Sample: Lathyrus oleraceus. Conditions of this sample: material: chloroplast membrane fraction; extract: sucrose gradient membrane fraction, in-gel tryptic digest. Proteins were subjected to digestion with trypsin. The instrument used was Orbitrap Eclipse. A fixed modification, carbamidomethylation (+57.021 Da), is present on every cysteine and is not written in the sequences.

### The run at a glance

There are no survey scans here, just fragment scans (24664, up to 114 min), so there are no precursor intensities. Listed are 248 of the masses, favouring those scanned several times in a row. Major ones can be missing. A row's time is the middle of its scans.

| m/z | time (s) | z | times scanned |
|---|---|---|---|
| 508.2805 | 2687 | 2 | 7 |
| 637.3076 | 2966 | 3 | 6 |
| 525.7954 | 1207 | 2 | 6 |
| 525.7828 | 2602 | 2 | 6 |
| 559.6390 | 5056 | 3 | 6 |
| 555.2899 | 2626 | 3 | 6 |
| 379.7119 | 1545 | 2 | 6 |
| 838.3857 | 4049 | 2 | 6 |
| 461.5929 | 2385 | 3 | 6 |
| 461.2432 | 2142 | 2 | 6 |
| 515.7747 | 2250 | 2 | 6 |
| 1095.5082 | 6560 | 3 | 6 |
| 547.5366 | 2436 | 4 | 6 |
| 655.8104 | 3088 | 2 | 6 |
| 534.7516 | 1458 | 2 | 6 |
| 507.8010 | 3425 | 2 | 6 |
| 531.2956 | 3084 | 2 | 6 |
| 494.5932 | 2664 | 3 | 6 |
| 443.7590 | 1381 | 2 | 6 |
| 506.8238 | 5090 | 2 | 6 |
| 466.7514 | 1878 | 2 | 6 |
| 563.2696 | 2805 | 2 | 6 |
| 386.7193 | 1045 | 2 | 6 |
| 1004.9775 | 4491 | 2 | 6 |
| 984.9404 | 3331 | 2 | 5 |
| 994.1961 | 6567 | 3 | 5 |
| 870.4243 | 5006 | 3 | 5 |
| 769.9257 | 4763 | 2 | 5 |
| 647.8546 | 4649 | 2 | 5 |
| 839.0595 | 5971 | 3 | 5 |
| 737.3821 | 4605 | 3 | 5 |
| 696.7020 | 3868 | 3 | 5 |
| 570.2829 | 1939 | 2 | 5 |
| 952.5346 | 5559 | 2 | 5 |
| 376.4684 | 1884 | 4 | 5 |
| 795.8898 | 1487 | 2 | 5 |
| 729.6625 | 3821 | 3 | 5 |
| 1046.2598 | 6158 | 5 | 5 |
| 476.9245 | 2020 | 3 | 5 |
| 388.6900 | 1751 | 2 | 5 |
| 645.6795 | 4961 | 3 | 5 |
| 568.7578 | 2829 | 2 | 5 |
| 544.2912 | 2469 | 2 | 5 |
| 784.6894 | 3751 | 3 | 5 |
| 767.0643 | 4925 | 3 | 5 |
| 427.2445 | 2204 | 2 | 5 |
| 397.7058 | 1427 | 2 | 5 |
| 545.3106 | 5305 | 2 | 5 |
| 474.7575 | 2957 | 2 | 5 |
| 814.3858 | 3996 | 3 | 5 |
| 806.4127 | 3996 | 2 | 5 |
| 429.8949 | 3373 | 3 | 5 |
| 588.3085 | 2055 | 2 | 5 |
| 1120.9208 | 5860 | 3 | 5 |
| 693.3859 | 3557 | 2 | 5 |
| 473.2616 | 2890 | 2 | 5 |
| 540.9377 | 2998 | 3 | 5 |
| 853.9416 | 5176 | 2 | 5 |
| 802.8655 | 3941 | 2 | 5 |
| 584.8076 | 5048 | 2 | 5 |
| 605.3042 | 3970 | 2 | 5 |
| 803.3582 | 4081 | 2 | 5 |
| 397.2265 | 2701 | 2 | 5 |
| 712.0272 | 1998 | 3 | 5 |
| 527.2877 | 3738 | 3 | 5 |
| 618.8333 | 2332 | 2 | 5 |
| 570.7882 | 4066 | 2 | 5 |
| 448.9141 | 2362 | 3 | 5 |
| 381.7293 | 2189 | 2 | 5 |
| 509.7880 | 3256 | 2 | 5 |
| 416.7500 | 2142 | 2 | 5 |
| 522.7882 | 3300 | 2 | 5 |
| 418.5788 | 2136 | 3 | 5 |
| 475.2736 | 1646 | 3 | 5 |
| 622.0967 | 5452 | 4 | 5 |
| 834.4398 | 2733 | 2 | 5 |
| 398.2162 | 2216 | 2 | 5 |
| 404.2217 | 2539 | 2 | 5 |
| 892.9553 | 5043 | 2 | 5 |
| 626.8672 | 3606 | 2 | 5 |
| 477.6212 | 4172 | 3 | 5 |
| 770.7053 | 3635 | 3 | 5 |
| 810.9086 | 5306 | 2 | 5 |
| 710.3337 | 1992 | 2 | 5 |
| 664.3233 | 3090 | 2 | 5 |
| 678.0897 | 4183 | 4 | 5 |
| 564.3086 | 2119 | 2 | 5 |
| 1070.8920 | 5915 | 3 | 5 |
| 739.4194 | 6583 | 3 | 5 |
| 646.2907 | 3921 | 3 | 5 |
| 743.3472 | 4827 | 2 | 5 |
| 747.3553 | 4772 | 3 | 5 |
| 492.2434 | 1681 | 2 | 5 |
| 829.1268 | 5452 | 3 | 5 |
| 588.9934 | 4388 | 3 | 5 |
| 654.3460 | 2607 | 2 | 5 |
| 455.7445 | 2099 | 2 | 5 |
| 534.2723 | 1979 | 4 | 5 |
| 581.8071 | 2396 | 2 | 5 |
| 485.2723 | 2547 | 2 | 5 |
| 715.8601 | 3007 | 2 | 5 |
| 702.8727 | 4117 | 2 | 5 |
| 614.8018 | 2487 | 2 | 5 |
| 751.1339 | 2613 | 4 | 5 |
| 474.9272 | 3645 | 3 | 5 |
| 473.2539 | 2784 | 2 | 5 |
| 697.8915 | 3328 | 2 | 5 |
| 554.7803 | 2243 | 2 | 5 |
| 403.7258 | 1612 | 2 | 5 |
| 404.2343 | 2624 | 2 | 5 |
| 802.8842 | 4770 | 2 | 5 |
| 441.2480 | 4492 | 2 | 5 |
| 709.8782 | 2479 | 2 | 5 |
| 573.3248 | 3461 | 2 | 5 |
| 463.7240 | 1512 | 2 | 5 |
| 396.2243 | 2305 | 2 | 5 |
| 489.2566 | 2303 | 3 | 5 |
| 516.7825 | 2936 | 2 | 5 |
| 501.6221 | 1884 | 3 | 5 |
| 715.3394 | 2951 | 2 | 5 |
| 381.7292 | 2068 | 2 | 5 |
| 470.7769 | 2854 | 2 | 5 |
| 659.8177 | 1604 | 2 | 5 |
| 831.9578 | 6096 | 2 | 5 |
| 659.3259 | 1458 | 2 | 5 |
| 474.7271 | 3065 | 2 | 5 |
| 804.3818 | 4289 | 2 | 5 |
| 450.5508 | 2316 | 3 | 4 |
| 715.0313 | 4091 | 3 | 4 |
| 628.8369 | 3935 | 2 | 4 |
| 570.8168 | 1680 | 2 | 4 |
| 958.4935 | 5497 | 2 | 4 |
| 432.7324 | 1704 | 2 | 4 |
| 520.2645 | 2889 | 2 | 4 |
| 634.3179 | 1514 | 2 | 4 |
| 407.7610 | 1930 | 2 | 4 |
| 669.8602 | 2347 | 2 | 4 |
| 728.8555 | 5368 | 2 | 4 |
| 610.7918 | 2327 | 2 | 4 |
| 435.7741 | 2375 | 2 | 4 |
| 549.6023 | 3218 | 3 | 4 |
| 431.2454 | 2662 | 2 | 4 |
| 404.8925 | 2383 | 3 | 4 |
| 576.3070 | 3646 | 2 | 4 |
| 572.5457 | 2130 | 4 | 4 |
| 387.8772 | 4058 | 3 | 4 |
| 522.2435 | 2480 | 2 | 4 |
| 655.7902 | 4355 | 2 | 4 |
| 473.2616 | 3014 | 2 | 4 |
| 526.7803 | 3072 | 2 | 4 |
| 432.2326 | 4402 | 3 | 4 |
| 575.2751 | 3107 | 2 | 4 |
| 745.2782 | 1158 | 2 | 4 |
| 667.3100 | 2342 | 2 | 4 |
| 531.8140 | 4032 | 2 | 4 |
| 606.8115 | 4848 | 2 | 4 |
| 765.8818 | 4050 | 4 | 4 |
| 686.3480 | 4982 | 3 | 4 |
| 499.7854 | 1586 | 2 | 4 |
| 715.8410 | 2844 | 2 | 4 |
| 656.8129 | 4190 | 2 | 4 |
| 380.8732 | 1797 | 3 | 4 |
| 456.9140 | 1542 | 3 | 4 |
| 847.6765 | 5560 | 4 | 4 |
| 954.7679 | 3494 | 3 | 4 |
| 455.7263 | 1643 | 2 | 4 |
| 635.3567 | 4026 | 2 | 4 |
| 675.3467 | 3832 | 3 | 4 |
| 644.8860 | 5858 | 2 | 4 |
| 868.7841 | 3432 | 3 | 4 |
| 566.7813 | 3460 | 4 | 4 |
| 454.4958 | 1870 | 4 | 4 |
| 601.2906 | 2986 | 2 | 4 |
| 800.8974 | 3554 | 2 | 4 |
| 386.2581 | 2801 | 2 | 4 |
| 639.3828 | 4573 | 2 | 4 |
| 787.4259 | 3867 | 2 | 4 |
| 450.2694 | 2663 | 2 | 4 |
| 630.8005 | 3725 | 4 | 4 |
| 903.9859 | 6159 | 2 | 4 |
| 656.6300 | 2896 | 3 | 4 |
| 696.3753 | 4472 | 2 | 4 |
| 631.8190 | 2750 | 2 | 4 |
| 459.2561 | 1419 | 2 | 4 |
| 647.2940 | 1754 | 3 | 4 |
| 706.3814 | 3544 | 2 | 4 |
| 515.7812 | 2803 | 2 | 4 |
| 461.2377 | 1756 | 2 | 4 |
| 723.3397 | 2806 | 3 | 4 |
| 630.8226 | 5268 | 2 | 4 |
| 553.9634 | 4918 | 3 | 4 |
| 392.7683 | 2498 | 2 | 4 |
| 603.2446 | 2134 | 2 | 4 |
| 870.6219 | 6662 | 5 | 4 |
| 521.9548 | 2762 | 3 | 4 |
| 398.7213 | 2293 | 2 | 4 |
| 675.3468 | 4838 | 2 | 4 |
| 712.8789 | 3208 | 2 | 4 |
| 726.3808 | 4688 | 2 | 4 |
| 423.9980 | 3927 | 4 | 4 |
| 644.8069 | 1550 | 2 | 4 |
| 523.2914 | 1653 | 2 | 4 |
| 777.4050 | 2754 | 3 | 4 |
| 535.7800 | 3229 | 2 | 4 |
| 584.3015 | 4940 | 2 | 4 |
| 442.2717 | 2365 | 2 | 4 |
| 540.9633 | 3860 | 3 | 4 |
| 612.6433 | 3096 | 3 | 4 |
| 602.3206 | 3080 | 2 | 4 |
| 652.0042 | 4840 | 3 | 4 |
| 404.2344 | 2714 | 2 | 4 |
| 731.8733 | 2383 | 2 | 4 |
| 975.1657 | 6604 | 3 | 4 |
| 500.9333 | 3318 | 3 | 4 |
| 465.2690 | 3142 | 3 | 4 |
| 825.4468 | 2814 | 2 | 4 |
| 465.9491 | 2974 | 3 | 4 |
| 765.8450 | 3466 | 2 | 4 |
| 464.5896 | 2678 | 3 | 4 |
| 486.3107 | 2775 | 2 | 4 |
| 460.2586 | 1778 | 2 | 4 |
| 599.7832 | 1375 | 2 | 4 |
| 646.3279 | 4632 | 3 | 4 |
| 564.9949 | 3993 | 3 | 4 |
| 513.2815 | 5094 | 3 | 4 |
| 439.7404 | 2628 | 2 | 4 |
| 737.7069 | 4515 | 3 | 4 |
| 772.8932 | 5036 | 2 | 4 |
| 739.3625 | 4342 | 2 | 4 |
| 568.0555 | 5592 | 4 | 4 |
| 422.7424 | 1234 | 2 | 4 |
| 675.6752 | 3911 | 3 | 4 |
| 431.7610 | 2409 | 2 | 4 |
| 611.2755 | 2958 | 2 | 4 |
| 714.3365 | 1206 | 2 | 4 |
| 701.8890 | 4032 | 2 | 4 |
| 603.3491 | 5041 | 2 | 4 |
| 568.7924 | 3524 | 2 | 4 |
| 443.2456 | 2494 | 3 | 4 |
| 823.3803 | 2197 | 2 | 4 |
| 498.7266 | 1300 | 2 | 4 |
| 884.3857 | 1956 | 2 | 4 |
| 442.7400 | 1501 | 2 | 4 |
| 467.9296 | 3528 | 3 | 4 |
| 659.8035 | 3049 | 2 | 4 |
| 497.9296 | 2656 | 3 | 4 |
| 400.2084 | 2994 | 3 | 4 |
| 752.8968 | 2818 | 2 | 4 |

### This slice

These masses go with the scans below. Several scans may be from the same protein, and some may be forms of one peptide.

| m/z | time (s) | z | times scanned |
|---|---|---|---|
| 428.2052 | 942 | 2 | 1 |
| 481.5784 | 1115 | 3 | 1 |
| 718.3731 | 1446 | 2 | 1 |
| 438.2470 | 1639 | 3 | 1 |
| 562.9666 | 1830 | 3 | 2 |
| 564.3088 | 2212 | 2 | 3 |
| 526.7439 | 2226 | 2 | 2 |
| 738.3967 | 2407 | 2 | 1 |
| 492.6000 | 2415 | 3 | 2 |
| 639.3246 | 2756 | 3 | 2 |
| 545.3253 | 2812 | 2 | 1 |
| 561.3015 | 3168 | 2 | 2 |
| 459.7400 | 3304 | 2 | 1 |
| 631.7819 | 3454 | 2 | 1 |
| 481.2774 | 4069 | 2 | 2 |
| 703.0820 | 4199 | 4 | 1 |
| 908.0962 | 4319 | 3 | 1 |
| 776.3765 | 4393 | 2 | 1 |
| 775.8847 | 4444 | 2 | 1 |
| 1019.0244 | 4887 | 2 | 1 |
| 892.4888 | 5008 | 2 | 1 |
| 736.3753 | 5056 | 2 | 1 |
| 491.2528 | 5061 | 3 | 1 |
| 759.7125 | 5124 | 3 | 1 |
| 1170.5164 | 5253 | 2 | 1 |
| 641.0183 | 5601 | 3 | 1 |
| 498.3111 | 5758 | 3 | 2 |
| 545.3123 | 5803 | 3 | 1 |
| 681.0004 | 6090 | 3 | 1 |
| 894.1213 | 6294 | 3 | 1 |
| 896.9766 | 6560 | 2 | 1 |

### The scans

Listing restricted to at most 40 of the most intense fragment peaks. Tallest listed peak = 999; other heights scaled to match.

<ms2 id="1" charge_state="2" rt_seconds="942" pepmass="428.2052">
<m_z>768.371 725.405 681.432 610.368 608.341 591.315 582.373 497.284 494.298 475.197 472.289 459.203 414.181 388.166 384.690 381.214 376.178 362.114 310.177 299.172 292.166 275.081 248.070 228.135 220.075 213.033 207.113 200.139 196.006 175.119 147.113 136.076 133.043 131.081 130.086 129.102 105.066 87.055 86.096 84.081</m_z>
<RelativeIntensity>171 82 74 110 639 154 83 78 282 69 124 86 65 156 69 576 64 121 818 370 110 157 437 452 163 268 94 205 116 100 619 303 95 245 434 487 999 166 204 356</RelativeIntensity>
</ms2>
Top hit: SCNLAYK
Est. probability: 0.99
Explained peaks:
m/z 310.177: y2
m/z 608.341: y5
m/z 147.113: y1
m/z 381.214: y3
m/z 129.102: y1-H2O
m/z 228.135: internal-NL
m/z 248.070: b2
m/z 130.086: y1-NH3
m/z 299.172: internal-NLA
m/z 84.081: K-NH3 immonium
m/z 136.076: Y immonium
m/z 494.298: y4
m/z 200.139: internal-NL-CO
m/z 86.096: L/I immonium
m/z 768.371: y6
m/z 87.055: N immonium
m/z 220.075: a2
m/z 275.081: internal-CN
m/z 388.166: internal-CNL
m/z 591.315: y5-NH3
m/z 362.114: b3
m/z 292.166: y2-H2O
m/z 133.043: C(cam) immonium
m/z 459.203: internal-CNLA
m/z 475.197: b4
m/z 384.690: y6 2+
m/z 376.178: y6-NH3 2+

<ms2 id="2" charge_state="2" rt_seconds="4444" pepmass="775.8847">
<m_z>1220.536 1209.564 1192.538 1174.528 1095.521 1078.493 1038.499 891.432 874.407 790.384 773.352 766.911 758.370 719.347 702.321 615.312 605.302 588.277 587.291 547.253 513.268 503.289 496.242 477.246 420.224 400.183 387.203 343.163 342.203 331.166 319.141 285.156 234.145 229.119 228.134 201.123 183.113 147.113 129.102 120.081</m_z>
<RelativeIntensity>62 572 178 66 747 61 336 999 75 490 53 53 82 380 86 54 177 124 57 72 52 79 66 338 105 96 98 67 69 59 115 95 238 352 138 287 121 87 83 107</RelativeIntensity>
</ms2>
Top hit: LDINGFTANQGWSK
Est. probability: 0.99
Explained peaks:
m/z 891.432: y8
m/z 1095.521: y10
m/z 1209.564: y11
m/z 790.384: y7
m/z 719.347: y6
m/z 229.119: b2
m/z 477.246: y4
m/z 1038.499: y9
m/z 201.123: a2
m/z 234.145: y2
m/z 1192.538: y11-NH3
m/z 605.302: y5
m/z 228.134: internal-IN
m/z 588.277: y5-NH3
m/z 319.141: internal-NGF
m/z 120.081: F immonium
m/z 420.224: y3
m/z 400.183: internal-DING
m/z 285.156: internal-ING
m/z 147.113: y1
m/z 702.321: y6-NH3
m/z 129.102: y1-H2O
m/z 874.407: y8-NH3
m/z 342.203: b3
m/z 343.163: internal-DIN
m/z 496.242: b5-NH3
m/z 1078.493: y10-NH3
m/z 587.291: y5-H2O
m/z 773.352: y7-NH3
m/z 513.268: b5

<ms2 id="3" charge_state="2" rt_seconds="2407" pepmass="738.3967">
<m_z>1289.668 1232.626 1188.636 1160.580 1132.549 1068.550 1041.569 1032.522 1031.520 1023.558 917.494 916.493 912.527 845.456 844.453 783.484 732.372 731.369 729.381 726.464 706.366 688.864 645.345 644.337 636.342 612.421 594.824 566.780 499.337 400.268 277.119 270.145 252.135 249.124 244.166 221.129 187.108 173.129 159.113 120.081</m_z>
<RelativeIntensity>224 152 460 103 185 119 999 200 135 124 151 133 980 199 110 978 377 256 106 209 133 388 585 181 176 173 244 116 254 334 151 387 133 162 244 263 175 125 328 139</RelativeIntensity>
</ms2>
Top hit: VSTFEEGNLVRPK
Est. probability: 0.99
Explained peaks:
m/z 1041.569: y9
m/z 912.527: y8
m/z 783.484: y7
m/z 645.345: y11 2+
m/z 1188.636: y10
m/z 688.864: y12 2+
m/z 270.145: b3-H2O
m/z 400.268: y3
m/z 159.113: a2
m/z 221.129: internal-TF-CO
m/z 499.337: y4
m/z 594.824: y10 2+
m/z 244.166: y2
m/z 726.464: y6
m/z 636.342: y11-H2O 2+
m/z 187.108: b2
m/z 612.421: y5
m/z 249.124: internal-TF
m/z 1232.626: b11
m/z 277.119: internal-FE
m/z 120.081: F immonium
m/z 1023.558: y9-H2O

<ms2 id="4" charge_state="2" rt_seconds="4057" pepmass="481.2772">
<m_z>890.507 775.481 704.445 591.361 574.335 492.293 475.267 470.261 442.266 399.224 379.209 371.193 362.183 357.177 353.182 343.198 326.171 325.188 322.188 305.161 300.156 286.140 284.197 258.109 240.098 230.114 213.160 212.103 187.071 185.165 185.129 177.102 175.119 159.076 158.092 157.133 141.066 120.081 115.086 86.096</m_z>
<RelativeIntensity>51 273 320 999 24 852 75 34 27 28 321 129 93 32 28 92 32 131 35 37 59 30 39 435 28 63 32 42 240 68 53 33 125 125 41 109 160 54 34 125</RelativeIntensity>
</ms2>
Top hit: ADALVIGFR
Est. probability: 0.99
Explained peaks:
m/z 591.361: y5
m/z 492.293: y4
m/z 258.109: b3
m/z 379.209: y3
m/z 704.445: y6
m/z 775.481: y7
m/z 187.071: b2
m/z 371.193: b4
m/z 159.076: a2
m/z 175.119: y1
m/z 86.096: L/I immonium
m/z 157.133: internal-AL-CO
m/z 362.183: y3-NH3
m/z 343.198: a4
m/z 475.267: y4-NH3
m/z 185.165: internal-LV-CO
m/z 230.114: a3
m/z 300.156: internal-DAL
m/z 120.081: F immonium
m/z 185.129: internal-AL
m/z 890.507: y8
m/z 158.092: y1-NH3
m/z 284.197: internal-ALV
m/z 305.161: y2-NH3
m/z 322.188: y2
m/z 470.261: b5
m/z 213.160: internal-LV
m/z 399.224: internal-DALV
m/z 353.182: b4-H2O
m/z 240.098: b3-H2O
m/z 442.266: a5
m/z 574.335: y5-NH3

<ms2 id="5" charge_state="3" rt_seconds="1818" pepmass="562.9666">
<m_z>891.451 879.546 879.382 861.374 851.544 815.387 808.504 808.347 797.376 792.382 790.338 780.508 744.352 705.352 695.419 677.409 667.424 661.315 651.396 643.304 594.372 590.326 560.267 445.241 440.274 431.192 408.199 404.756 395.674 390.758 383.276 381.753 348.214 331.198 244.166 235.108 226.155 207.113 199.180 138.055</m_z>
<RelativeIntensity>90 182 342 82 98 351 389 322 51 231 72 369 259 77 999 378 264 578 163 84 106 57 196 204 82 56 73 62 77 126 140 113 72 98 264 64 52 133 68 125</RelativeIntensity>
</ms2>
Top hit: LLRPGGTIAM[Oxidation]TDNSPK
Est. probability: 0.99
Explained peaks:
m/z 695.419: b7
m/z 661.315: y6
m/z 808.504: b8
m/z 677.409: b7-H2O
m/z 780.508: a8
m/z 815.387: y8-CH4SO
m/z 879.382: y8
m/z 808.347: y7
m/z 244.166: y2
m/z 667.424: a7
m/z 744.352: y7-CH4SO
m/z 445.241: y4
m/z 560.267: y5
m/z 879.546: b9
m/z 383.276: b3
m/z 594.372: b6
m/z 851.544: a9
m/z 331.198: y3
m/z 643.304: y6-H2O
m/z 861.374: y8-H2O
m/z 440.274: b9 2+
m/z 395.674: y7-H2O 2+
m/z 348.214: b7 2+
m/z 790.338: y7-H2O
m/z 199.180: a2
m/z 404.756: b8 2+
m/z 431.192: y8-H2O 2+
m/z 226.155: y2-H2O
Likely also present: AYVSDALSSGR [z=2] - b2 235.108, y6 590.326, y7 705.352, y8 792.382, y9 891.451

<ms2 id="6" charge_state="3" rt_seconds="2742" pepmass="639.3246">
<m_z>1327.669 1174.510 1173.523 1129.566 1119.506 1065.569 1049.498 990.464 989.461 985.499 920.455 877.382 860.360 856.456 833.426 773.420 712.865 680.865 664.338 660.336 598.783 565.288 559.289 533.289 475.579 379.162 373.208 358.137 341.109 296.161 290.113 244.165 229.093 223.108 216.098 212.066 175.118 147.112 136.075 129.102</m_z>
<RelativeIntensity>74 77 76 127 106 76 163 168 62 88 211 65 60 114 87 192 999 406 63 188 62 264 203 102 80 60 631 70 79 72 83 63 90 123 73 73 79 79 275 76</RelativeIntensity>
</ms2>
Top hit: YSGALPPTPPKEQLM[Oxidation]DR
Est. probability: 0.90
Explained peaks:
m/z 712.865: y12 2+
m/z 680.865: y12-CH4SO 2+
m/z 136.075: Y immonium
m/z 565.288: y9 2+
m/z 1129.566: y9
m/z 223.108: a2
m/z 533.289: y9-CH4SO 2+
m/z 290.113: b3-H2O
m/z 175.118: y1
m/z 1065.569: y9-CH4SO
m/z 1327.669: y11
m/z 216.098: internal-SGA
m/z 296.161: internal-PPT
m/z 664.338: y11 2+
m/z 379.162: b4
Likely also present: NNEM[Oxidation]LTWPEK [z=2] - y1 147.112, b2 229.093, b3 358.137, y3 373.208, y4 559.289, y5 660.336, y6 773.420, y7 920.455, y8 1049.498

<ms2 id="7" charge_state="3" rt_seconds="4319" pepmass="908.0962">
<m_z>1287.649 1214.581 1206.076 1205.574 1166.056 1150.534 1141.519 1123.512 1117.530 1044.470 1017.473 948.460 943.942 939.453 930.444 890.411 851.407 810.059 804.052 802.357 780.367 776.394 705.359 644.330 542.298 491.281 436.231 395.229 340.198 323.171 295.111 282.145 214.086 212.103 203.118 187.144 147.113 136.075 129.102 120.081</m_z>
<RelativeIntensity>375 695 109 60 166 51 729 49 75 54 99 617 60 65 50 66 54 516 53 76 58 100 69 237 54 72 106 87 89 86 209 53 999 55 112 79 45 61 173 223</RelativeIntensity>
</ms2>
Top hit: FM[Oxidation]PPSIFYAYSDPNKPASSDESKK
Est. probability: 0.90
Explained peaks:
m/z 1214.581: y22 2+
m/z 948.460: y9
m/z 810.059: y22 3+
m/z 1287.649: y12
m/z 644.330: y12 2+
m/z 120.081: F immonium
m/z 295.111: b2
m/z 129.102: y1-H2O
m/z 1166.056: y21 2+
m/z 1206.076: y22-NH3 2+
m/z 1017.473: y18 2+
m/z 340.198: internal-PNK
m/z 395.229: internal-PPSI
m/z 1117.530: y20 2+
m/z 491.281: y4
m/z 705.359: internal-PPSIFY
m/z 136.075: Y immonium
m/z 943.942: y17 2+
m/z 1205.574: y22-H2O 2+
m/z 780.367: y7
m/z 212.103: internal-PN
m/z 851.407: y8
m/z 542.298: internal-PPSIF
m/z 282.145: internal-PPS
m/z 930.444: y9-H2O
m/z 147.113: y1

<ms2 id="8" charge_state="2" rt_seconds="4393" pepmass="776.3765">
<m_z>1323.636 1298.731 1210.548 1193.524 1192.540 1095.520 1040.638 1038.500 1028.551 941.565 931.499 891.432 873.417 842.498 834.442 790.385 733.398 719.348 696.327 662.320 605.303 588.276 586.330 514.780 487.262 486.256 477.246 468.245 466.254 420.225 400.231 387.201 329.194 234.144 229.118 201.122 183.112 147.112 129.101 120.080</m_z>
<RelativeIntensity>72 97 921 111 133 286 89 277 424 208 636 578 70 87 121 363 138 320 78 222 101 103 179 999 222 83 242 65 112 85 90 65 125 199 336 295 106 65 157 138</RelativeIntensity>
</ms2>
Against scan 2, this peptide measures about 0.98 Da heavier. Shared peaks include scan 2's y3, y4, y5, y6, y7, y8, y9 and y10. Moved by the same mass: scan 2's y11 to 1210.548.
Top hit: LDIN[Deamidated]GFTANQGWSK
Est. probability: 0.99
Explained peaks:
m/z 1210.548: y11
m/z 891.432: y8
m/z 790.385: y7
m/z 229.118: b2
m/z 719.348: y6
m/z 201.122: a2
m/z 1095.520: y10
m/z 1038.500: y9
m/z 477.246: y4
m/z 662.320: y12 2+
m/z 234.144: y2
m/z 129.101: y1-H2O
m/z 120.080: F immonium
m/z 1192.540: y11-H2O
m/z 1193.524: y11-NH3
m/z 588.276: y5-NH3
m/z 605.303: y5
m/z 420.225: y3
m/z 1323.636: y12
m/z 873.417: y8-H2O
m/z 147.112: y1

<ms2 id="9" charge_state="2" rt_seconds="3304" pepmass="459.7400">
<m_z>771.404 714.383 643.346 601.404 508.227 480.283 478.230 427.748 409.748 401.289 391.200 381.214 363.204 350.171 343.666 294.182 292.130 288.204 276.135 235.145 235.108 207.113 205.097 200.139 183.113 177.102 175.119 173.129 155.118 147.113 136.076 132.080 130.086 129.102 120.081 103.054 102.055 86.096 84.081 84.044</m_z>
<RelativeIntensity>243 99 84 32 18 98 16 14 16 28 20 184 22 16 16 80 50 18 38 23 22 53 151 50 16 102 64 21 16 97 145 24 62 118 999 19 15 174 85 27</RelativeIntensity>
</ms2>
Top hit: FGAYVSFK
Est. probability: 0.99
Explained peaks:
m/z 120.081: F immonium
m/z 771.404: y7
m/z 381.214: y3
m/z 205.097: b2
m/z 136.076: Y immonium
m/z 129.102: y1-H2O
m/z 177.102: a2
m/z 714.383: y6
m/z 480.283: y4
m/z 147.113: y1
m/z 84.081: K-NH3 immonium
m/z 643.346: y5
m/z 294.182: y2
m/z 130.086: y1-NH3
m/z 207.113: internal-AY-CO
m/z 292.130: internal-GAY
m/z 276.135: b3
m/z 235.108: internal-AY
m/z 363.204: y3-H2O
m/z 391.200: internal-GAYV
m/z 350.171: internal-YVS

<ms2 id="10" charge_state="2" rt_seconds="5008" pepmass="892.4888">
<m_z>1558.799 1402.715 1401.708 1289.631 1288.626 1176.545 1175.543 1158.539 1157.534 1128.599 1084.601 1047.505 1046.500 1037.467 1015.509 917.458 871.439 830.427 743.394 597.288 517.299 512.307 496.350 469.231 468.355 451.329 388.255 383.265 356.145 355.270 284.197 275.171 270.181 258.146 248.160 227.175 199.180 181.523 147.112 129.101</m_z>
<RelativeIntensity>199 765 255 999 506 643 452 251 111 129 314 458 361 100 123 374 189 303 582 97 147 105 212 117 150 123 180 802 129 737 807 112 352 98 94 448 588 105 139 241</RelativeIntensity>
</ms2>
Top hit: LLGVILEESSPEELQK
Est. probability: 0.99
Explained peaks:
m/z 284.197: b3
m/z 383.265: b4
m/z 355.270: a4
m/z 1176.545: y10 isotope
m/z 199.180: a2
m/z 743.394: y6
m/z 1288.626: y11
m/z 1047.505: y9 isotope
m/z 1175.543: y10
m/z 227.175: b2
m/z 917.458: y8
m/z 1046.500: y9
m/z 270.181: internal-LGV
m/z 830.427: y7
m/z 1401.708: y12
m/z 129.101: y1-H2O
m/z 496.350: b5
m/z 388.255: y3
m/z 468.355: a5
m/z 517.299: y4
m/z 147.112: y1
m/z 356.145: internal-PEE
m/z 469.231: internal-PEEL
m/z 275.171: y2
m/z 1157.534: y10-H2O
m/z 258.146: y2-NH3
m/z 597.288: internal-PEELQ

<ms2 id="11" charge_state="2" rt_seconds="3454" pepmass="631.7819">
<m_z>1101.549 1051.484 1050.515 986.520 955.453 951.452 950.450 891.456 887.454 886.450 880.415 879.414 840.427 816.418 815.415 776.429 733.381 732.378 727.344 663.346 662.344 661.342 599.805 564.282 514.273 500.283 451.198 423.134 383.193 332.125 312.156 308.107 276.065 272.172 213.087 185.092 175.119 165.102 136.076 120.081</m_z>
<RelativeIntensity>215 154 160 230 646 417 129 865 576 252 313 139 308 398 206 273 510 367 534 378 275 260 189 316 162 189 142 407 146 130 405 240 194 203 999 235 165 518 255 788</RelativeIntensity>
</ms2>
Top hit: FCDLYLM[Oxidation]ER
Est. probability: 0.99
Explained peaks:
m/z 891.456: y7-CH4SO
m/z 120.081: F immonium
m/z 955.453: y7
m/z 727.344: y5
m/z 423.134: b3
m/z 663.346: y5-CH4SO
m/z 564.282: y4
m/z 840.427: y6
m/z 776.429: y6-CH4SO
m/z 136.076: Y immonium
m/z 308.107: b2
m/z 500.283: y4-CH4SO
m/z 175.119: y1
m/z 1051.484: y8-CH4SO
m/z 451.198: y3

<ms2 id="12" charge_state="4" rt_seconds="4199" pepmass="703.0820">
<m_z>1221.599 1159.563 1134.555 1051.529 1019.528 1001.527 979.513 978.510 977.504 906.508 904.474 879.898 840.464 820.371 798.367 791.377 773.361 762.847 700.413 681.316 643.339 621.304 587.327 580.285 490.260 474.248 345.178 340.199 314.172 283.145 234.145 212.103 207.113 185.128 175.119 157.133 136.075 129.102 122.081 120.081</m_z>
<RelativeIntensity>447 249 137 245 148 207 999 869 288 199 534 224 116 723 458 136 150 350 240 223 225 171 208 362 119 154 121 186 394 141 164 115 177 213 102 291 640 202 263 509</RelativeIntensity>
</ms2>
Top hit: SKFM[Oxidation]PPSIFYAYSDPNKPASSDESK
Est. probability: 0.90
Explained peaks:
m/z 820.371: y8
m/z 136.075: Y immonium
m/z 120.081: F immonium
m/z 798.367: y15 2+
m/z 580.285: y11 2+
m/z 762.847: y14 2+
m/z 1159.563: y11
m/z 1051.529: b9
m/z 879.898: y16 2+
m/z 681.316: y13 2+
m/z 129.102: y1-H2O
m/z 340.199: internal-PNK
m/z 234.145: y2
m/z 773.361: b7-H2O
m/z 791.377: b7
m/z 345.178: y3-H2O
m/z 840.464: b8-CH4SO
m/z 212.103: internal-PN

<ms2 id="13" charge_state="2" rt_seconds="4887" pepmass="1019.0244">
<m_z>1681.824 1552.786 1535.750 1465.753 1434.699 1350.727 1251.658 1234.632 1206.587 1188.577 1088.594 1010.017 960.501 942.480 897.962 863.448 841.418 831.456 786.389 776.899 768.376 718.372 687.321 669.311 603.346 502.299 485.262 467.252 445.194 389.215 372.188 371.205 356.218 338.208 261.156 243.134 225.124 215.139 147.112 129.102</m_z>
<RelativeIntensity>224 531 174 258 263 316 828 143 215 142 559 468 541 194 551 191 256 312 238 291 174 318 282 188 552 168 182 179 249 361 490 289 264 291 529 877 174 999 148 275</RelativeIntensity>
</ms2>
Top hit: EILESDVYKELDTIQNK
Est. probability: 0.99
Explained peaks:
m/z 215.139: a2
m/z 243.134: b2
m/z 1251.658: y10
m/z 1088.594: y9
m/z 603.346: y5
m/z 897.962: y15 2+
m/z 960.501: y8
m/z 1552.786: y13
m/z 261.156: y2
m/z 372.188: y3-NH3
m/z 1010.017: parent-H2O 2+
m/z 389.215: y3
m/z 718.372: y6
m/z 1350.727: y11
m/z 831.456: y7
m/z 338.208: b3-H2O
m/z 776.899: y13 2+
m/z 371.205: y3-H2O
m/z 687.321: b6
m/z 129.102: y1-H2O
m/z 356.218: b3
m/z 1434.699: b12
m/z 1465.753: y12
m/z 841.418: y14 2+
m/z 445.194: internal-LESD
m/z 786.389: b7
m/z 1681.824: y14
m/z 1206.587: b10
m/z 669.311: b6-H2O
m/z 485.262: b4
m/z 467.252: b4-H2O
m/z 1535.750: b13
m/z 225.124: b2-H2O
m/z 768.376: b13 2+
m/z 502.299: y4
m/z 147.112: y1
m/z 1234.632: y10-NH3
m/z 1188.577: b10-H2O

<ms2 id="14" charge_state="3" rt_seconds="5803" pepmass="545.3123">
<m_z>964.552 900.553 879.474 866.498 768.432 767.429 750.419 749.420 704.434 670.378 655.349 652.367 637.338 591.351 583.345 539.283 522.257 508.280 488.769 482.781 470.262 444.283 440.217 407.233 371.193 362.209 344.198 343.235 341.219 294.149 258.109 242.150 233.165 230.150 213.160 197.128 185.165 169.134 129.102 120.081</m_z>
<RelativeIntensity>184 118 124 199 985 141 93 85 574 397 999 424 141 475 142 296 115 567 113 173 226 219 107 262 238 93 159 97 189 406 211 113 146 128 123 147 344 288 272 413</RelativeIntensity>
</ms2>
Top hit: VLQELSPVLFTLM[Oxidation]K
Est. probability: 0.99
Explained peaks:
m/z 655.349: y5
m/z 768.432: y6
m/z 704.434: y6-CH4SO
m/z 508.280: y4
m/z 591.351: y5-CH4SO
m/z 652.367: b6-H2O
m/z 120.081: F immonium
m/z 294.149: y2
m/z 670.378: b6
m/z 185.165: a2
m/z 169.134: internal-PV-CO
m/z 129.102: y1-H2O
m/z 407.233: y3
m/z 371.193: internal-LQE
m/z 470.262: b4
m/z 444.283: y4-CH4SO
m/z 258.109: internal-QE
m/z 866.498: b8
m/z 341.219: b3
m/z 964.552: y8
m/z 482.781: y8 2+
m/z 344.198: internal-LFT-H2O
m/z 197.128: internal-PV
m/z 583.345: b5
m/z 767.429: b7
m/z 637.338: y5-H2O
m/z 230.150: y2-CH4SO
m/z 213.160: b2
m/z 900.553: y8-CH4SO
m/z 242.150: internal-LQ
m/z 343.235: y3-CH4SO
m/z 362.209: internal-LFT
m/z 750.419: y6-H2O
m/z 749.420: b7-H2O

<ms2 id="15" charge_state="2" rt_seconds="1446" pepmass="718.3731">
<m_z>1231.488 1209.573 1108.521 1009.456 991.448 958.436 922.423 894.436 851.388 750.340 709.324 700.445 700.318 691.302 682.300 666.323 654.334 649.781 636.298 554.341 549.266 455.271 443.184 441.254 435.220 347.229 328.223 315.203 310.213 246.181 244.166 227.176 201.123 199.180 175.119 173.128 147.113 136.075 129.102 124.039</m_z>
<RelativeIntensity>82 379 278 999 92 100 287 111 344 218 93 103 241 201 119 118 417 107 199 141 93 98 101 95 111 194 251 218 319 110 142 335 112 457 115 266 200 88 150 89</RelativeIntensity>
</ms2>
Top hit: ILTVSATNSNSSGGK
Est. probability: 0.99
Explained peaks:
m/z 1009.456: y11
m/z 199.180: a2
m/z 1209.573: y13
m/z 851.388: y9
m/z 227.176: b2
m/z 310.213: b3-H2O
m/z 922.423: y10
m/z 1108.521: y12
m/z 173.128: internal-TV-CO
m/z 328.223: b3
m/z 750.340: y8
m/z 147.113: y1
m/z 636.298: y7
m/z 129.102: y1-H2O
m/z 201.123: internal-TV
m/z 435.220: y5
m/z 549.266: y6
m/z 991.448: y11-H2O

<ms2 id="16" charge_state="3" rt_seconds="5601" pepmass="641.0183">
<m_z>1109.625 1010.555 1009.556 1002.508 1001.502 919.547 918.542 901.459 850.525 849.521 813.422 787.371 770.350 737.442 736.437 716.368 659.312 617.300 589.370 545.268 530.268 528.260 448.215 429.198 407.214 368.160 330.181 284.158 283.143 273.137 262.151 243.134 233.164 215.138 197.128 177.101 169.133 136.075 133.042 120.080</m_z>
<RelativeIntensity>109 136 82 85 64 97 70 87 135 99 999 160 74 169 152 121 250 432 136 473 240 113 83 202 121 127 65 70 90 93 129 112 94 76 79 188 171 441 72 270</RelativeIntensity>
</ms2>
Top hit: KFSLIFICVPVSPGNSR
Est. probability: 0.99
Explained peaks:
m/z 813.422: y8
m/z 617.300: y6
m/z 120.080: F immonium
m/z 530.268: y5
m/z 169.133: internal-VP-CO
m/z 736.437: b6
m/z 589.370: b5
m/z 262.151: y2
m/z 407.214: y8 2+
m/z 716.368: y7
m/z 849.521: b7
m/z 1009.556: b8
m/z 197.128: internal-VP
m/z 133.042: C(cam) immonium
m/z 284.158: internal-PVS
Likely also present: GFYFIEYTLQNPGESR [z=3] - b3 368.160, y4 448.215, y5 545.268, y6 659.312, y7 787.371, y9 1001.502

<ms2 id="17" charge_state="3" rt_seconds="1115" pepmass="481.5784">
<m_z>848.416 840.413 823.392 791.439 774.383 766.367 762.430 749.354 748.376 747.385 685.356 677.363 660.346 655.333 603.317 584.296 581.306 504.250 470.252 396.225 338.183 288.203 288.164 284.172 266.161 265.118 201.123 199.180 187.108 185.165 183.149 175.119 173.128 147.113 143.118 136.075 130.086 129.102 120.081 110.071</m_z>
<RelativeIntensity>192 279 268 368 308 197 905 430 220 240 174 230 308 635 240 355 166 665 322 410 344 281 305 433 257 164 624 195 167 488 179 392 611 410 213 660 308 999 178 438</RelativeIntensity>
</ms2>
Top hit: KIM[Oxidation]DVGQANWHK
Est. probability: 0.99
Explained peaks:
m/z 129.102: y1-H2O
m/z 504.250: b4
m/z 655.333: y5
m/z 110.071: H immonium
m/z 284.172: y2
m/z 147.113: y1
m/z 584.296: y4
m/z 470.252: y3
m/z 130.086: y1-NH3
m/z 660.346: b6
m/z 840.413: y7
m/z 823.392: y7-NH3
m/z 266.161: y2-H2O
m/z 603.317: b5
m/z 766.367: y6-NH3

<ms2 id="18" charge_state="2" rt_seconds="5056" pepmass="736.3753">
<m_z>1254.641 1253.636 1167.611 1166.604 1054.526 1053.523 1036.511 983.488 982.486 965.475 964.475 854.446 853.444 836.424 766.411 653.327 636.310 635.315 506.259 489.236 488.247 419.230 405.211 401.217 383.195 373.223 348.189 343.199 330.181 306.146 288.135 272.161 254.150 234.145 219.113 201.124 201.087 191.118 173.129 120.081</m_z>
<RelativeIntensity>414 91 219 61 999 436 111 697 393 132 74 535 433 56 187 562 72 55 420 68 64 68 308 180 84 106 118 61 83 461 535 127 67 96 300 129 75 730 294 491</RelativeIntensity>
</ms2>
Top hit: AFSLAESIFTGNSK
Est. probability: 0.99
Explained peaks:
m/z 191.118: a2
m/z 653.327: y6
m/z 288.135: b3-H2O
m/z 120.081: F immonium
m/z 306.146: b3
m/z 1053.523: y10
m/z 853.444: y8
m/z 506.259: y5
m/z 982.486: y9
m/z 405.211: y4
m/z 219.113: b2
m/z 173.129: internal-SL-CO
m/z 766.411: y7
m/z 401.217: b4-H2O
m/z 201.124: internal-SL
m/z 272.161: internal-SLA
m/z 348.189: y3
m/z 234.145: y2
m/z 1253.636: y12
m/z 330.181: y3-H2O
m/z 201.087: internal-AE
m/z 964.475: y9-H2O
m/z 419.230: b4
m/z 489.236: y5-NH3
m/z 254.150: internal-SLA-H2O
m/z 488.247: y5-H2O
m/z 1166.604: y11
m/z 836.424: y8-NH3
m/z 635.315: y6-H2O

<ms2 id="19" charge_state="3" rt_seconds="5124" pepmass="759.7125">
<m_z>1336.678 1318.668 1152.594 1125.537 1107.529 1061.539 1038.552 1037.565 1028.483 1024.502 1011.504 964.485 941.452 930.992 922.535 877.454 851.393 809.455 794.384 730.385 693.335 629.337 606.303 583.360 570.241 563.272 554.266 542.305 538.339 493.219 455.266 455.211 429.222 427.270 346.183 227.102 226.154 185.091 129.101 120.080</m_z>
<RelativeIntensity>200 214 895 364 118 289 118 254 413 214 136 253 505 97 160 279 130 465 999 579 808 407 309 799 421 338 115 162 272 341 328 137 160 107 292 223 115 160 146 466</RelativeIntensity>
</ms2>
Top hit: KPPFIPEIDDPSFTSLM[Oxidation]GNR
Est. probability: 0.99
Explained peaks:
m/z 794.384: y7
m/z 1152.594: b10
m/z 693.335: y6
m/z 583.360: b5
m/z 730.385: y7-CH4SO
m/z 941.452: y8
m/z 120.080: F immonium
m/z 809.455: b7
m/z 570.241: internal-PEIDD
m/z 1028.483: y9
m/z 629.337: y6-CH4SO
m/z 1125.537: y10
m/z 493.219: y4
m/z 563.272: y10 2+
m/z 455.266: internal-PPFI
m/z 606.303: y5
m/z 346.183: y3
m/z 1061.539: y10-CH4SO
m/z 877.454: y8-CH4SO
m/z 1037.565: b9
m/z 964.485: y9-CH4SO
m/z 227.102: internal-PE
m/z 1318.668: b12-H2O
m/z 1336.678: b12
m/z 542.305: y5-CH4SO
m/z 922.535: b8
m/z 185.091: internal-PS
m/z 429.222: y4-CH4SO
m/z 455.211: internal-PEID
m/z 1107.529: y10-H2O
m/z 226.154: b2
m/z 554.266: y10-H2O 2+

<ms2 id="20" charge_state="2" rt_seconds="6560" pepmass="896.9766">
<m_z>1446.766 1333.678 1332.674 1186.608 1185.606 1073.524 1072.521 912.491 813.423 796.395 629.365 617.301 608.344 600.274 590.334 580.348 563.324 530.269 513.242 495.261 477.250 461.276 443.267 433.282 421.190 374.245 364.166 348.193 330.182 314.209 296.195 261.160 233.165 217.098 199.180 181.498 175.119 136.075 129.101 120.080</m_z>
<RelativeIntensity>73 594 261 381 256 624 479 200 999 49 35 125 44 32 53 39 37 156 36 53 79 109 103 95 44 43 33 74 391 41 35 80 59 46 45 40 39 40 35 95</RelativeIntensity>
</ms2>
Against scan 16, the neutral mass is about 128.09 Da lighter. The peaks in common include that scan's y5, y6 and y8. Shifted by that mass: that scan's b5 to 461.276 (b4 here), b6 to 608.344 (b5 here).
Top hit: FSLIFICVPVSPGNSR
Est. probability: 0.99
Explained peaks:
m/z 813.423: y8
m/z 1073.524: y10 isotope
m/z 1072.521: y10
m/z 330.182: b3-H2O
m/z 1332.674: y12
m/z 1185.606: y11
m/z 912.491: y9
m/z 530.269: y5
m/z 617.301: y6
m/z 461.276: b4
m/z 443.267: b4-H2O
m/z 120.080: F immonium
m/z 433.282: a4
m/z 261.160: internal-IF
m/z 348.193: b3
m/z 233.165: internal-IF-CO
m/z 590.334: b5-H2O
m/z 796.395: y8-NH3
m/z 217.098: b2-H2O
m/z 421.190: internal-FIC
m/z 608.344: b5
m/z 374.245: internal-LIF
m/z 314.209: internal-SLI
m/z 580.348: a5
m/z 175.119: y1
m/z 513.242: y5-NH3
m/z 296.195: internal-VPV
m/z 600.274: y6-NH3

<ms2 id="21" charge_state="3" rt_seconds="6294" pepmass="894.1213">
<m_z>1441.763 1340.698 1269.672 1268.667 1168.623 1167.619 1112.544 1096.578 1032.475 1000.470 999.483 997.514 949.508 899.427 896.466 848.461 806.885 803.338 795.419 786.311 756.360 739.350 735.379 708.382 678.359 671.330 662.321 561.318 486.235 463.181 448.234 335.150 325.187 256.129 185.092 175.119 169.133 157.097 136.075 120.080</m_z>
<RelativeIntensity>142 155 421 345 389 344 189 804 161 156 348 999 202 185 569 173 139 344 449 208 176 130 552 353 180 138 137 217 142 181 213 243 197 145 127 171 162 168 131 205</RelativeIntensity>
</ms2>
Top hit: LENQGNM[Oxidation]PVLQTATAVTTSFLICR
Est. probability: 0.99
Explained peaks:
m/z 997.514: y8
m/z 1096.578: y9
m/z 896.466: y7
m/z 795.419: y6
m/z 1269.672: y11 isotope
m/z 1168.623: y10 isotope
m/z 708.382: y5
m/z 1268.667: y11
m/z 1167.619: y10
m/z 803.338: b7
m/z 335.150: y2
m/z 561.318: y4
m/z 448.234: y3
m/z 786.311: b7-NH3
m/z 120.080: F immonium
m/z 1112.544: b10
m/z 175.119: y1

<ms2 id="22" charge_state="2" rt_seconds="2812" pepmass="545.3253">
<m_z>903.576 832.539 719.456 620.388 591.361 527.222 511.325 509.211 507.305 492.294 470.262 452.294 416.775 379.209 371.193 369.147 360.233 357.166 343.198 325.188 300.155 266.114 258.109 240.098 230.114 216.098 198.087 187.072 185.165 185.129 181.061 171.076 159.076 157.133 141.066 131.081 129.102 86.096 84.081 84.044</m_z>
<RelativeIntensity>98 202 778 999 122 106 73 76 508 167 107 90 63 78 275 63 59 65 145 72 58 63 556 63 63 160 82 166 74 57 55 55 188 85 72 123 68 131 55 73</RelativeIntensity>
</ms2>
Against scan 4, this peptide measures about 128.10 Da heavier. The peaks in common include scan 4's b2, b3, b4 and b5. Moved by the same mass: scan 4's y3 to 507.305 (y4 here), y4 to 620.388 (y5 here), y5 to 719.456 (y6 here), y6 to 832.539 (y7 here), y7 to 903.576 (y8 here).
Top hit: ADALVIGFRK
Est. probability: 0.99
Explained peaks:
m/z 620.388: y5
m/z 719.456: y6
m/z 258.109: b3
m/z 507.305: y4
m/z 371.193: b4
m/z 832.539: y7
m/z 159.076: a2
m/z 187.072: b2
m/z 343.198: a4
m/z 86.096: L/I immonium
m/z 470.262: b5
m/z 903.576: y8
m/z 452.294: y8 2+
m/z 157.133: internal-AL-CO
m/z 129.102: y1-H2O
m/z 230.114: a3
m/z 240.098: b3-H2O
m/z 416.775: y7 2+
m/z 360.233: y6 2+
m/z 300.155: internal-DAL
m/z 185.129: internal-AL
m/z 84.081: K-NH3 immonium

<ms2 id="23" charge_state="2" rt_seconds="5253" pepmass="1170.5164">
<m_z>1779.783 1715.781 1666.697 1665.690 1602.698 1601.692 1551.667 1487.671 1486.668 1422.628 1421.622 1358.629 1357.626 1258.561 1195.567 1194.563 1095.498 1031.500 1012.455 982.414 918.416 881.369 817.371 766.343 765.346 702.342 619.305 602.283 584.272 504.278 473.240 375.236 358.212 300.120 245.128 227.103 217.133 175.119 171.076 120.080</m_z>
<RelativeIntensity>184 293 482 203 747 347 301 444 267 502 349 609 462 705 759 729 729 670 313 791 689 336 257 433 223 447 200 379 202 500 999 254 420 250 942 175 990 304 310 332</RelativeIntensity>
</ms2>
Top hit: STEPFLDEYYLTDM[Oxidation]DETVR
Est. probability: 0.99
Explained peaks:
m/z 473.240: internal-PFLD
m/z 982.414: y8
m/z 1195.567: y10-CH4SO isotope
m/z 1095.498: y9
m/z 1194.563: y10-CH4SO
m/z 1258.561: y10
m/z 918.416: y8-CH4SO
m/z 1031.500: y9-CH4SO
m/z 1358.629: b11
m/z 1422.628: y11 isotope
m/z 504.278: y4
m/z 1357.626: y11-CH4SO
m/z 702.342: y6-CH4SO
m/z 1487.671: y12-CH4SO isotope
m/z 766.343: y6
m/z 358.212: y3-NH3
m/z 602.283: y5-NH3
m/z 1421.622: y11
m/z 1601.692: y13-CH4SO
m/z 881.369: y7
m/z 120.080: F immonium
m/z 171.076: b2-H2O
m/z 175.119: y1
m/z 1486.668: y12-CH4SO
m/z 817.371: y7-CH4SO
m/z 375.236: y3
m/z 300.120: b3-H2O
m/z 765.346: internal-PFLDEY
m/z 1665.690: y13
m/z 619.305: y5

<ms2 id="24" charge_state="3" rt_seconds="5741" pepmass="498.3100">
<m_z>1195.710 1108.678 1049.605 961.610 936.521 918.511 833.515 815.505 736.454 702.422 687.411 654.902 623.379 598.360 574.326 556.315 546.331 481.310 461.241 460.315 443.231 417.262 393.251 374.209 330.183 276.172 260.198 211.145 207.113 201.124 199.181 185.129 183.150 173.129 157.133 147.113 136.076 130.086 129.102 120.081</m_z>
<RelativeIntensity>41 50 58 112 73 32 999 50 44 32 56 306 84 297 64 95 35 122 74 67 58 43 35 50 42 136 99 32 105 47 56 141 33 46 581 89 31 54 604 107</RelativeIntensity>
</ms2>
Top hit: ALISFKPLYSILK
Est. probability: 0.99
Explained peaks:
m/z 833.515: y7
m/z 129.102: y1-H2O
m/z 157.133: a2
m/z 654.902: y11 2+
m/z 598.360: y10 2+
m/z 185.129: b2
m/z 276.172: internal-FK
m/z 481.310: y8 2+
m/z 961.610: y8
m/z 120.081: F immonium
m/z 260.198: y2
m/z 147.113: y1
m/z 623.379: y5
m/z 461.241: internal-PLYS
m/z 460.315: y4
m/z 574.326: internal-PLYSI
m/z 687.411: internal-PLYSIL
m/z 130.086: y1-NH3
m/z 374.209: internal-PLY
m/z 1108.678: y9
m/z 815.505: y7-H2O
m/z 201.124: internal-IS
m/z 173.129: internal-IS-CO
m/z 417.262: y7 2+
m/z 1195.710: y10
m/z 546.331: y9-NH3 2+
m/z 183.150: internal-PL-CO
m/z 211.145: internal-PL
m/z 136.076: Y immonium

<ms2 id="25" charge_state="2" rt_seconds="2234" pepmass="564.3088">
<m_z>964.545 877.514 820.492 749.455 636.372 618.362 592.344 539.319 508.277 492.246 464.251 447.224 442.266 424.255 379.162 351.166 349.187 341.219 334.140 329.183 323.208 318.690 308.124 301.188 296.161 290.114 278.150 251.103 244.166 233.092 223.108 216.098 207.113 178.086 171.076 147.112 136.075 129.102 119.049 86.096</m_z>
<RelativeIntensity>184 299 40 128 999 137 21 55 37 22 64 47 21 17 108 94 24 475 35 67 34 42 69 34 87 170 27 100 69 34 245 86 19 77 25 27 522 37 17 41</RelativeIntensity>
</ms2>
Relative to scan 6, the neutral mass is about 788.35 Da lighter. The peaks in common include that scan's b4. Moved by the same mass, divided by the ion's charge: scan 6's y9 to 341.219 (y3 here), y11 to 539.319 (y5 here), y12 2+ to 318.690 (y6 2+ here).
Top hit: YSGALPPTPPK
Est. probability: 0.99
Explained peaks:
m/z 636.372: y6
m/z 136.075: Y immonium
m/z 341.219: y3
m/z 877.514: y9
m/z 223.108: a2
m/z 964.545: y10
m/z 290.114: b3-H2O
m/z 618.362: y6-H2O
m/z 749.455: y7
m/z 379.162: b4
m/z 251.103: b2
m/z 351.166: a4
m/z 296.161: internal-PPT
m/z 216.098: internal-SGA
m/z 308.124: b3
m/z 244.166: y2
m/z 329.183: internal-SGAL
m/z 464.251: a5
m/z 539.319: y5
m/z 318.690: y6 2+
m/z 86.096: L/I immonium
m/z 820.492: y8
m/z 129.102: y1-H2O
m/z 233.092: b2-H2O
m/z 323.208: y3-H2O
m/z 147.112: y1
m/z 278.150: internal-PPT-H2O
m/z 492.246: b5
m/z 442.266: y4
m/z 424.255: y4-H2O

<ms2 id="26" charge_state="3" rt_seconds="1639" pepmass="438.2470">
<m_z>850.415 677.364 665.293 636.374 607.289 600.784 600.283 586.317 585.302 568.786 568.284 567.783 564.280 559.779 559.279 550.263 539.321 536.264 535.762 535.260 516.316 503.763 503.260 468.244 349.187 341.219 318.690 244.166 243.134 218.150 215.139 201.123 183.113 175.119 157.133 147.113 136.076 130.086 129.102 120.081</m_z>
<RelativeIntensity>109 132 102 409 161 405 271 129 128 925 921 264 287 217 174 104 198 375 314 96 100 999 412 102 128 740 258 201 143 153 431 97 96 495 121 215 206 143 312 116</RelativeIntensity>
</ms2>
Relative to scan 25, this peptide measures about 185.12 Da heavier. Recurring here: scan 25's y1, y2, y3, y5, y6 and y6 2+. Moved by the same mass: scan 25's b4 to 564.280 (b6 here), b5 to 677.364 (b7 here).
Top hit: GKYSGALPPTPPK
Est. probability: 0.99
Explained peaks:
m/z 341.219: y3
m/z 636.374: y6
m/z 129.102: y1-H2O
m/z 564.280: b6
m/z 318.690: y6 2+
m/z 147.113: y1
m/z 136.076: Y immonium
m/z 244.166: y2
m/z 539.321: y5
m/z 130.086: y1-NH3
m/z 677.364: b7
m/z 349.187: b3

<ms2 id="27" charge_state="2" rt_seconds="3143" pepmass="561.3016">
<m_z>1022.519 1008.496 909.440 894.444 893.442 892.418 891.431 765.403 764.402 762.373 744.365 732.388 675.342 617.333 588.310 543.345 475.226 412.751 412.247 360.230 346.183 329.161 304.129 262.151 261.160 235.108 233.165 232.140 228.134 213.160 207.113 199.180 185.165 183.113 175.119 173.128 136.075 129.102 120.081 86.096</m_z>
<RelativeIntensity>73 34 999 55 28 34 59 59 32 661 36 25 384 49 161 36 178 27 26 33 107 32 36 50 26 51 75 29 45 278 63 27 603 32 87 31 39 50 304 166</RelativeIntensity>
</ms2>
Top hit: VLFSSIENGR
Est. probability: 0.99
Explained peaks:
m/z 909.440: y8
m/z 762.373: y7
m/z 185.165: a2
m/z 675.342: y6
m/z 120.081: F immonium
m/z 213.160: b2
m/z 475.226: y4
m/z 86.096: L/I immonium
m/z 588.310: y5
m/z 346.183: y3
m/z 175.119: y1
m/z 233.165: internal-LF-CO
m/z 1022.519: y9
m/z 207.113: internal-FS-CO
m/z 891.431: y8-H2O
m/z 235.108: internal-FS
m/z 744.365: y7-H2O
m/z 892.418: y8-NH3
m/z 360.230: b3
m/z 232.140: y2
m/z 261.160: internal-LF

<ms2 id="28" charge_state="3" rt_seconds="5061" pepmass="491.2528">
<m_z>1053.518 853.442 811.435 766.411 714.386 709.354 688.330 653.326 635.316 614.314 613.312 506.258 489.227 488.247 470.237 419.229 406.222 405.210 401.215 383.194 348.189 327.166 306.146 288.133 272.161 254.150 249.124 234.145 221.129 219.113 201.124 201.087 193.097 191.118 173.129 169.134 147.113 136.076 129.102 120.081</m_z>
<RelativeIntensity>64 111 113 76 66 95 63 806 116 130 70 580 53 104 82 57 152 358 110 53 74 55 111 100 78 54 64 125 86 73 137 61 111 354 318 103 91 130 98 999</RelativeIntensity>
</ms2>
The same neutral mass as scan 18, in a different charge state and at about the same time. The peaks in common include scan 18's y2, y3, y4, y5, y6, y7, y8 and y10.
Top hit: AFSLAESIFTGNSK
Est. probability: 0.99
Explained peaks:
m/z 120.081: F immonium
m/z 653.326: y6
m/z 506.258: y5
m/z 405.210: y4
m/z 191.118: a2
m/z 173.129: internal-SL-CO
m/z 201.124: internal-SL
m/z 234.145: y2
m/z 635.316: y6-H2O
m/z 853.442: y8
m/z 306.146: b3
m/z 401.215: b4-H2O
m/z 488.247: y5-H2O
m/z 288.133: b3-H2O
m/z 129.102: y1-H2O
m/z 147.113: y1
m/z 221.129: internal-FT-CO
m/z 272.161: internal-SLA
m/z 766.411: y7
m/z 348.189: y3
m/z 219.113: b2
m/z 1053.518: y10
m/z 249.124: internal-FT
m/z 688.330: b7-H2O
m/z 201.087: internal-AE
m/z 419.229: b4
m/z 327.166: y6 2+
m/z 254.150: internal-SLA-H2O
m/z 489.227: y5-NH3

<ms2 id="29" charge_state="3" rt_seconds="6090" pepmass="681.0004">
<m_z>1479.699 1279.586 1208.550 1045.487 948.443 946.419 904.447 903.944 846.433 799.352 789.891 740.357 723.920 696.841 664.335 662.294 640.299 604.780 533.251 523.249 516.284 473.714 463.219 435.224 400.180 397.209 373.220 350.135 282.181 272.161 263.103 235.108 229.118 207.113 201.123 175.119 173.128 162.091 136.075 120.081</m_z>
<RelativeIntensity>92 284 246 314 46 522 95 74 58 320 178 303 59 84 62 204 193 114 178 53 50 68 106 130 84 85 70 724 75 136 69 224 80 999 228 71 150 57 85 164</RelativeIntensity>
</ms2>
Top hit: SFDLVSIAYVFHECPTR
Est. probability: 0.99
Explained peaks:
m/z 207.113: a2
m/z 350.135: b3
m/z 946.419: y7
m/z 799.352: y6
m/z 1045.487: y8
m/z 740.357: y12 2+
m/z 1279.586: y10
m/z 1208.550: y9
m/z 201.123: internal-SI
m/z 235.108: b2
m/z 662.294: y5
m/z 640.299: y10 2+
m/z 533.251: y4
m/z 789.891: y13 2+
m/z 120.081: F immonium
m/z 173.128: internal-SI-CO
m/z 272.161: internal-SIA
m/z 435.224: a4
m/z 604.780: y9 2+
m/z 463.219: b4
m/z 904.447: y15 2+ isotope
m/z 1479.699: y12
m/z 136.075: Y immonium
m/z 696.841: y11 2+
m/z 400.180: y6 2+
m/z 229.118: internal-DL
m/z 903.944: y15 2+
m/z 175.119: y1
m/z 373.220: y3
m/z 263.103: internal-FD
m/z 473.714: y7 2+
m/z 846.433: y14 2+
m/z 523.249: y8 2+

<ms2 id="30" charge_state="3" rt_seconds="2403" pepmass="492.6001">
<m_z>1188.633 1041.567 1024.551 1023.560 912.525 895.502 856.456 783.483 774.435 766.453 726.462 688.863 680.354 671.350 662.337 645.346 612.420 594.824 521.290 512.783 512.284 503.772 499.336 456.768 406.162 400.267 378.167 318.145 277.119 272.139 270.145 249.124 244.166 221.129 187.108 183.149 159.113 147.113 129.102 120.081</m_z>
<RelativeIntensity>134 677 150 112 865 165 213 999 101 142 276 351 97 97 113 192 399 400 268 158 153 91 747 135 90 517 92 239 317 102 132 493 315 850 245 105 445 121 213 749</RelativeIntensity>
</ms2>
The same neutral mass as scan 3, in a different charge state and at about the same time. Shared peaks include scan 3's y6, y7, y8, y9, y10, y10 2+, y11 2+ and y12 2+.
Top hit: VSTFEEGNLVRPK
Est. probability: 0.99
Explained peaks:
m/z 783.483: y7
m/z 912.525: y8
m/z 221.129: internal-TF-CO
m/z 120.081: F immonium
m/z 499.336: y4
m/z 1041.567: y9
m/z 400.267: y3
m/z 249.124: internal-TF
m/z 159.113: a2
m/z 594.824: y10 2+
m/z 612.420: y5
m/z 688.863: y12 2+
m/z 277.119: internal-FE
m/z 244.166: y2
m/z 726.462: y6
m/z 521.290: y9 2+
m/z 187.108: b2
m/z 129.102: y1-H2O
m/z 645.346: y11 2+
m/z 895.502: y8-NH3
m/z 512.783: y9-H2O 2+ isotope
m/z 512.284: y9-H2O 2+
m/z 1024.551: y9-NH3
m/z 766.453: y7-NH3
m/z 456.768: y8 2+
m/z 1188.633: y10
m/z 270.145: b3-H2O
m/z 147.113: y1
m/z 1023.560: y9-H2O
m/z 680.354: y12-NH3 2+
m/z 378.167: internal-TFE
m/z 406.162: internal-FEE

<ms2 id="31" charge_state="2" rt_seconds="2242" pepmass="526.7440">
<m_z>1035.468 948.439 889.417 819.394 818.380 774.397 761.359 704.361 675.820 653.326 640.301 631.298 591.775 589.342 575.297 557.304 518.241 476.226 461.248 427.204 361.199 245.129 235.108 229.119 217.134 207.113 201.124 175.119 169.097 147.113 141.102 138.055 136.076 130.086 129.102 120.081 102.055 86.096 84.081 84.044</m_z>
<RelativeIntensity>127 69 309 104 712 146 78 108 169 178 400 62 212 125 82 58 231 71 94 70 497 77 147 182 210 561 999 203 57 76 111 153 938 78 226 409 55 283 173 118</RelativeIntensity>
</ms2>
Top hit: YAGGEVDWR
Est. probability: 0.99
Explained peaks:
m/z 136.076: Y immonium
m/z 818.380: y7
m/z 207.113: a2
m/z 361.199: y2
m/z 889.417: y8
m/z 175.119: y1
m/z 235.108: b2
m/z 84.044: E-H2O immonium
m/z 575.297: y4
m/z 761.359: y6
m/z 476.226: y3
m/z 102.055: E immonium
Likely also present: DIAPFSEDDKNATR [z=3] - b2 229.119, y4 461.248, y5 589.342, y7 819.394, y8 948.439, y9 1035.468

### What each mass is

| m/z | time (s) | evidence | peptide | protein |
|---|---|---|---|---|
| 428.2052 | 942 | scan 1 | SCNLAYK | Rieske domain-containing protein (A0A9D4VJC8) |
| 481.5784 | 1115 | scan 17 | KIM[Oxidation]DVGQANWHK | Rieske domain-containing protein (A0A9D4VJC8) |
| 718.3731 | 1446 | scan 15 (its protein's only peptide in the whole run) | ILTVSATNSNSSGGK | Transmembrane protein (A0A9D5GXZ1) (rests on one peptide) |
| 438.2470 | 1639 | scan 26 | GKYSGALPPTPPK | Rieske domain-containing protein (A0A9D4VJC8) |
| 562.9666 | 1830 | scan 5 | LLRPGGTIAM[Oxidation]TDNSPK | Methyltransferase domain-containing protein (A0A9D4VQQ2) |
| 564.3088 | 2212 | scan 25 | YSGALPPTPPK | Rieske domain-containing protein (A0A9D4VJC8) |
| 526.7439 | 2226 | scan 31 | YAGGEVDWR | Rieske domain-containing protein (A0A9D4VJC8) |
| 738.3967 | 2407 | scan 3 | VSTFEEGNLVRPK | Methyltransferase domain-containing protein (A0A9D4VQQ2) |
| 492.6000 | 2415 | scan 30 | VSTFEEGNLVRPK | Methyltransferase domain-containing protein (A0A9D4VQQ2) |
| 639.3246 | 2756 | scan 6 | YSGALPPTPPKEQLM[Oxidation]DR | Rieske domain-containing protein (A0A9D4VJC8) |
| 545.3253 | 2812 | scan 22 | ADALVIGFRK | Rieske domain-containing protein (A0A9D4VJC8) |
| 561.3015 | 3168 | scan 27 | VLFSSIENGR | Peroxisome assembly protein 22 (A0A9D4X341) |
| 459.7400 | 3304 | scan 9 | FGAYVSFK | Peroxisome assembly protein 22 (A0A9D4X341) |
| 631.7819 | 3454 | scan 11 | FCDLYLM[Oxidation]ER | Peroxisome assembly protein 22 (A0A9D4X341) |
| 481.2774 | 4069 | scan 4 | ADALVIGFR | Rieske domain-containing protein (A0A9D4VJC8) |
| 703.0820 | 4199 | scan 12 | SKFM[Oxidation]PPSIFYAYSDPNKPASSDESK | Rieske domain-containing protein (A0A9D4VJC8) |
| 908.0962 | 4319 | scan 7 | FM[Oxidation]PPSIFYAYSDPNKPASSDESKK | Rieske domain-containing protein (A0A9D4VJC8) |
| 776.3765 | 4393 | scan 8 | LDIN[Deamidated]GFTANQGWSK | Rieske domain-containing protein (A0A9D4VJC8) |
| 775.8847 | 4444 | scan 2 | LDINGFTANQGWSK | Rieske domain-containing protein (A0A9D4VJC8) |
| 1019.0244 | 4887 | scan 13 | EILESDVYKELDTIQNK | Methyltransferase domain-containing protein (A0A9D4VQQ2) |
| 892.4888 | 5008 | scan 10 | LLGVILEESSPEELQK | Peroxisome assembly protein 22 (A0A9D4X341) |
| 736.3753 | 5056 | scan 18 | AFSLAESIFTGNSK | rpl32 |
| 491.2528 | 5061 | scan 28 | AFSLAESIFTGNSK | rpl32 |
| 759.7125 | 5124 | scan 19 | KPPFIPEIDDPSFTSLM[Oxidation]GNR | Rieske domain-containing protein (A0A9D4VJC8) |
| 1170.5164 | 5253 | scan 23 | STEPFLDEYYLTDM[Oxidation]DETVR | Methyltransferase domain-containing protein (A0A9D4VQQ2) |
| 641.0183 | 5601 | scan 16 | KFSLIFICVPVSPGNSR | Rieske domain-containing protein (A0A9D4VJC8) |
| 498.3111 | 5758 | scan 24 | ALISFKPLYSILK | Methyltransferase domain-containing protein (A0A9D4VQQ2) |
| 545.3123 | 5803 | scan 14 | VLQELSPVLFTLM[Oxidation]K | Methyltransferase domain-containing protein (A0A9D4VQQ2) |
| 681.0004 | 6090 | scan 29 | SFDLVSIAYVFHECPTR | Methyltransferase domain-containing protein (A0A9D4VQQ2) |
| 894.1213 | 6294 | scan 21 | LENQGNM[Oxidation]PVLQTATAVTTSFLICR | Membrane protein YjcL (A0A9D5GX39) |
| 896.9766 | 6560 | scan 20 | FSLIFICVPVSPGNSR | Rieske domain-containing protein (A0A9D4VJC8) |

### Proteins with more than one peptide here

- Scans 1, 2, 4, 6, 7, 8, 12, 16, 17, 19, 20, 22, 25, 26 and 31: 14 peptides of Rieske domain-containing protein (KIW84_071846, A0A9D4VJC8). These scans cover residues 216-235, 286-325, 331-347, 390-401, 409-418, 423-450 and 460-466 of its 534 residues.
- Scans 3, 5, 13, 14, 23, 24, 29 and 30: 7 peptides of Methyltransferase domain-containing protein (KIW84_073689, A0A9D4VQQ2). These scans cover residues 48-60, 73-85, 109-125, 268-284, 296-311 and 314-346 of its 371 residues.
- Scans 9, 10, 11 and 27: 4 peptides of Peroxisome assembly protein 22 (KIW84_057376, A0A9D4X341). These scans cover residues 21-28, 140-155, 173-181 and 211-220 of its 278 residues.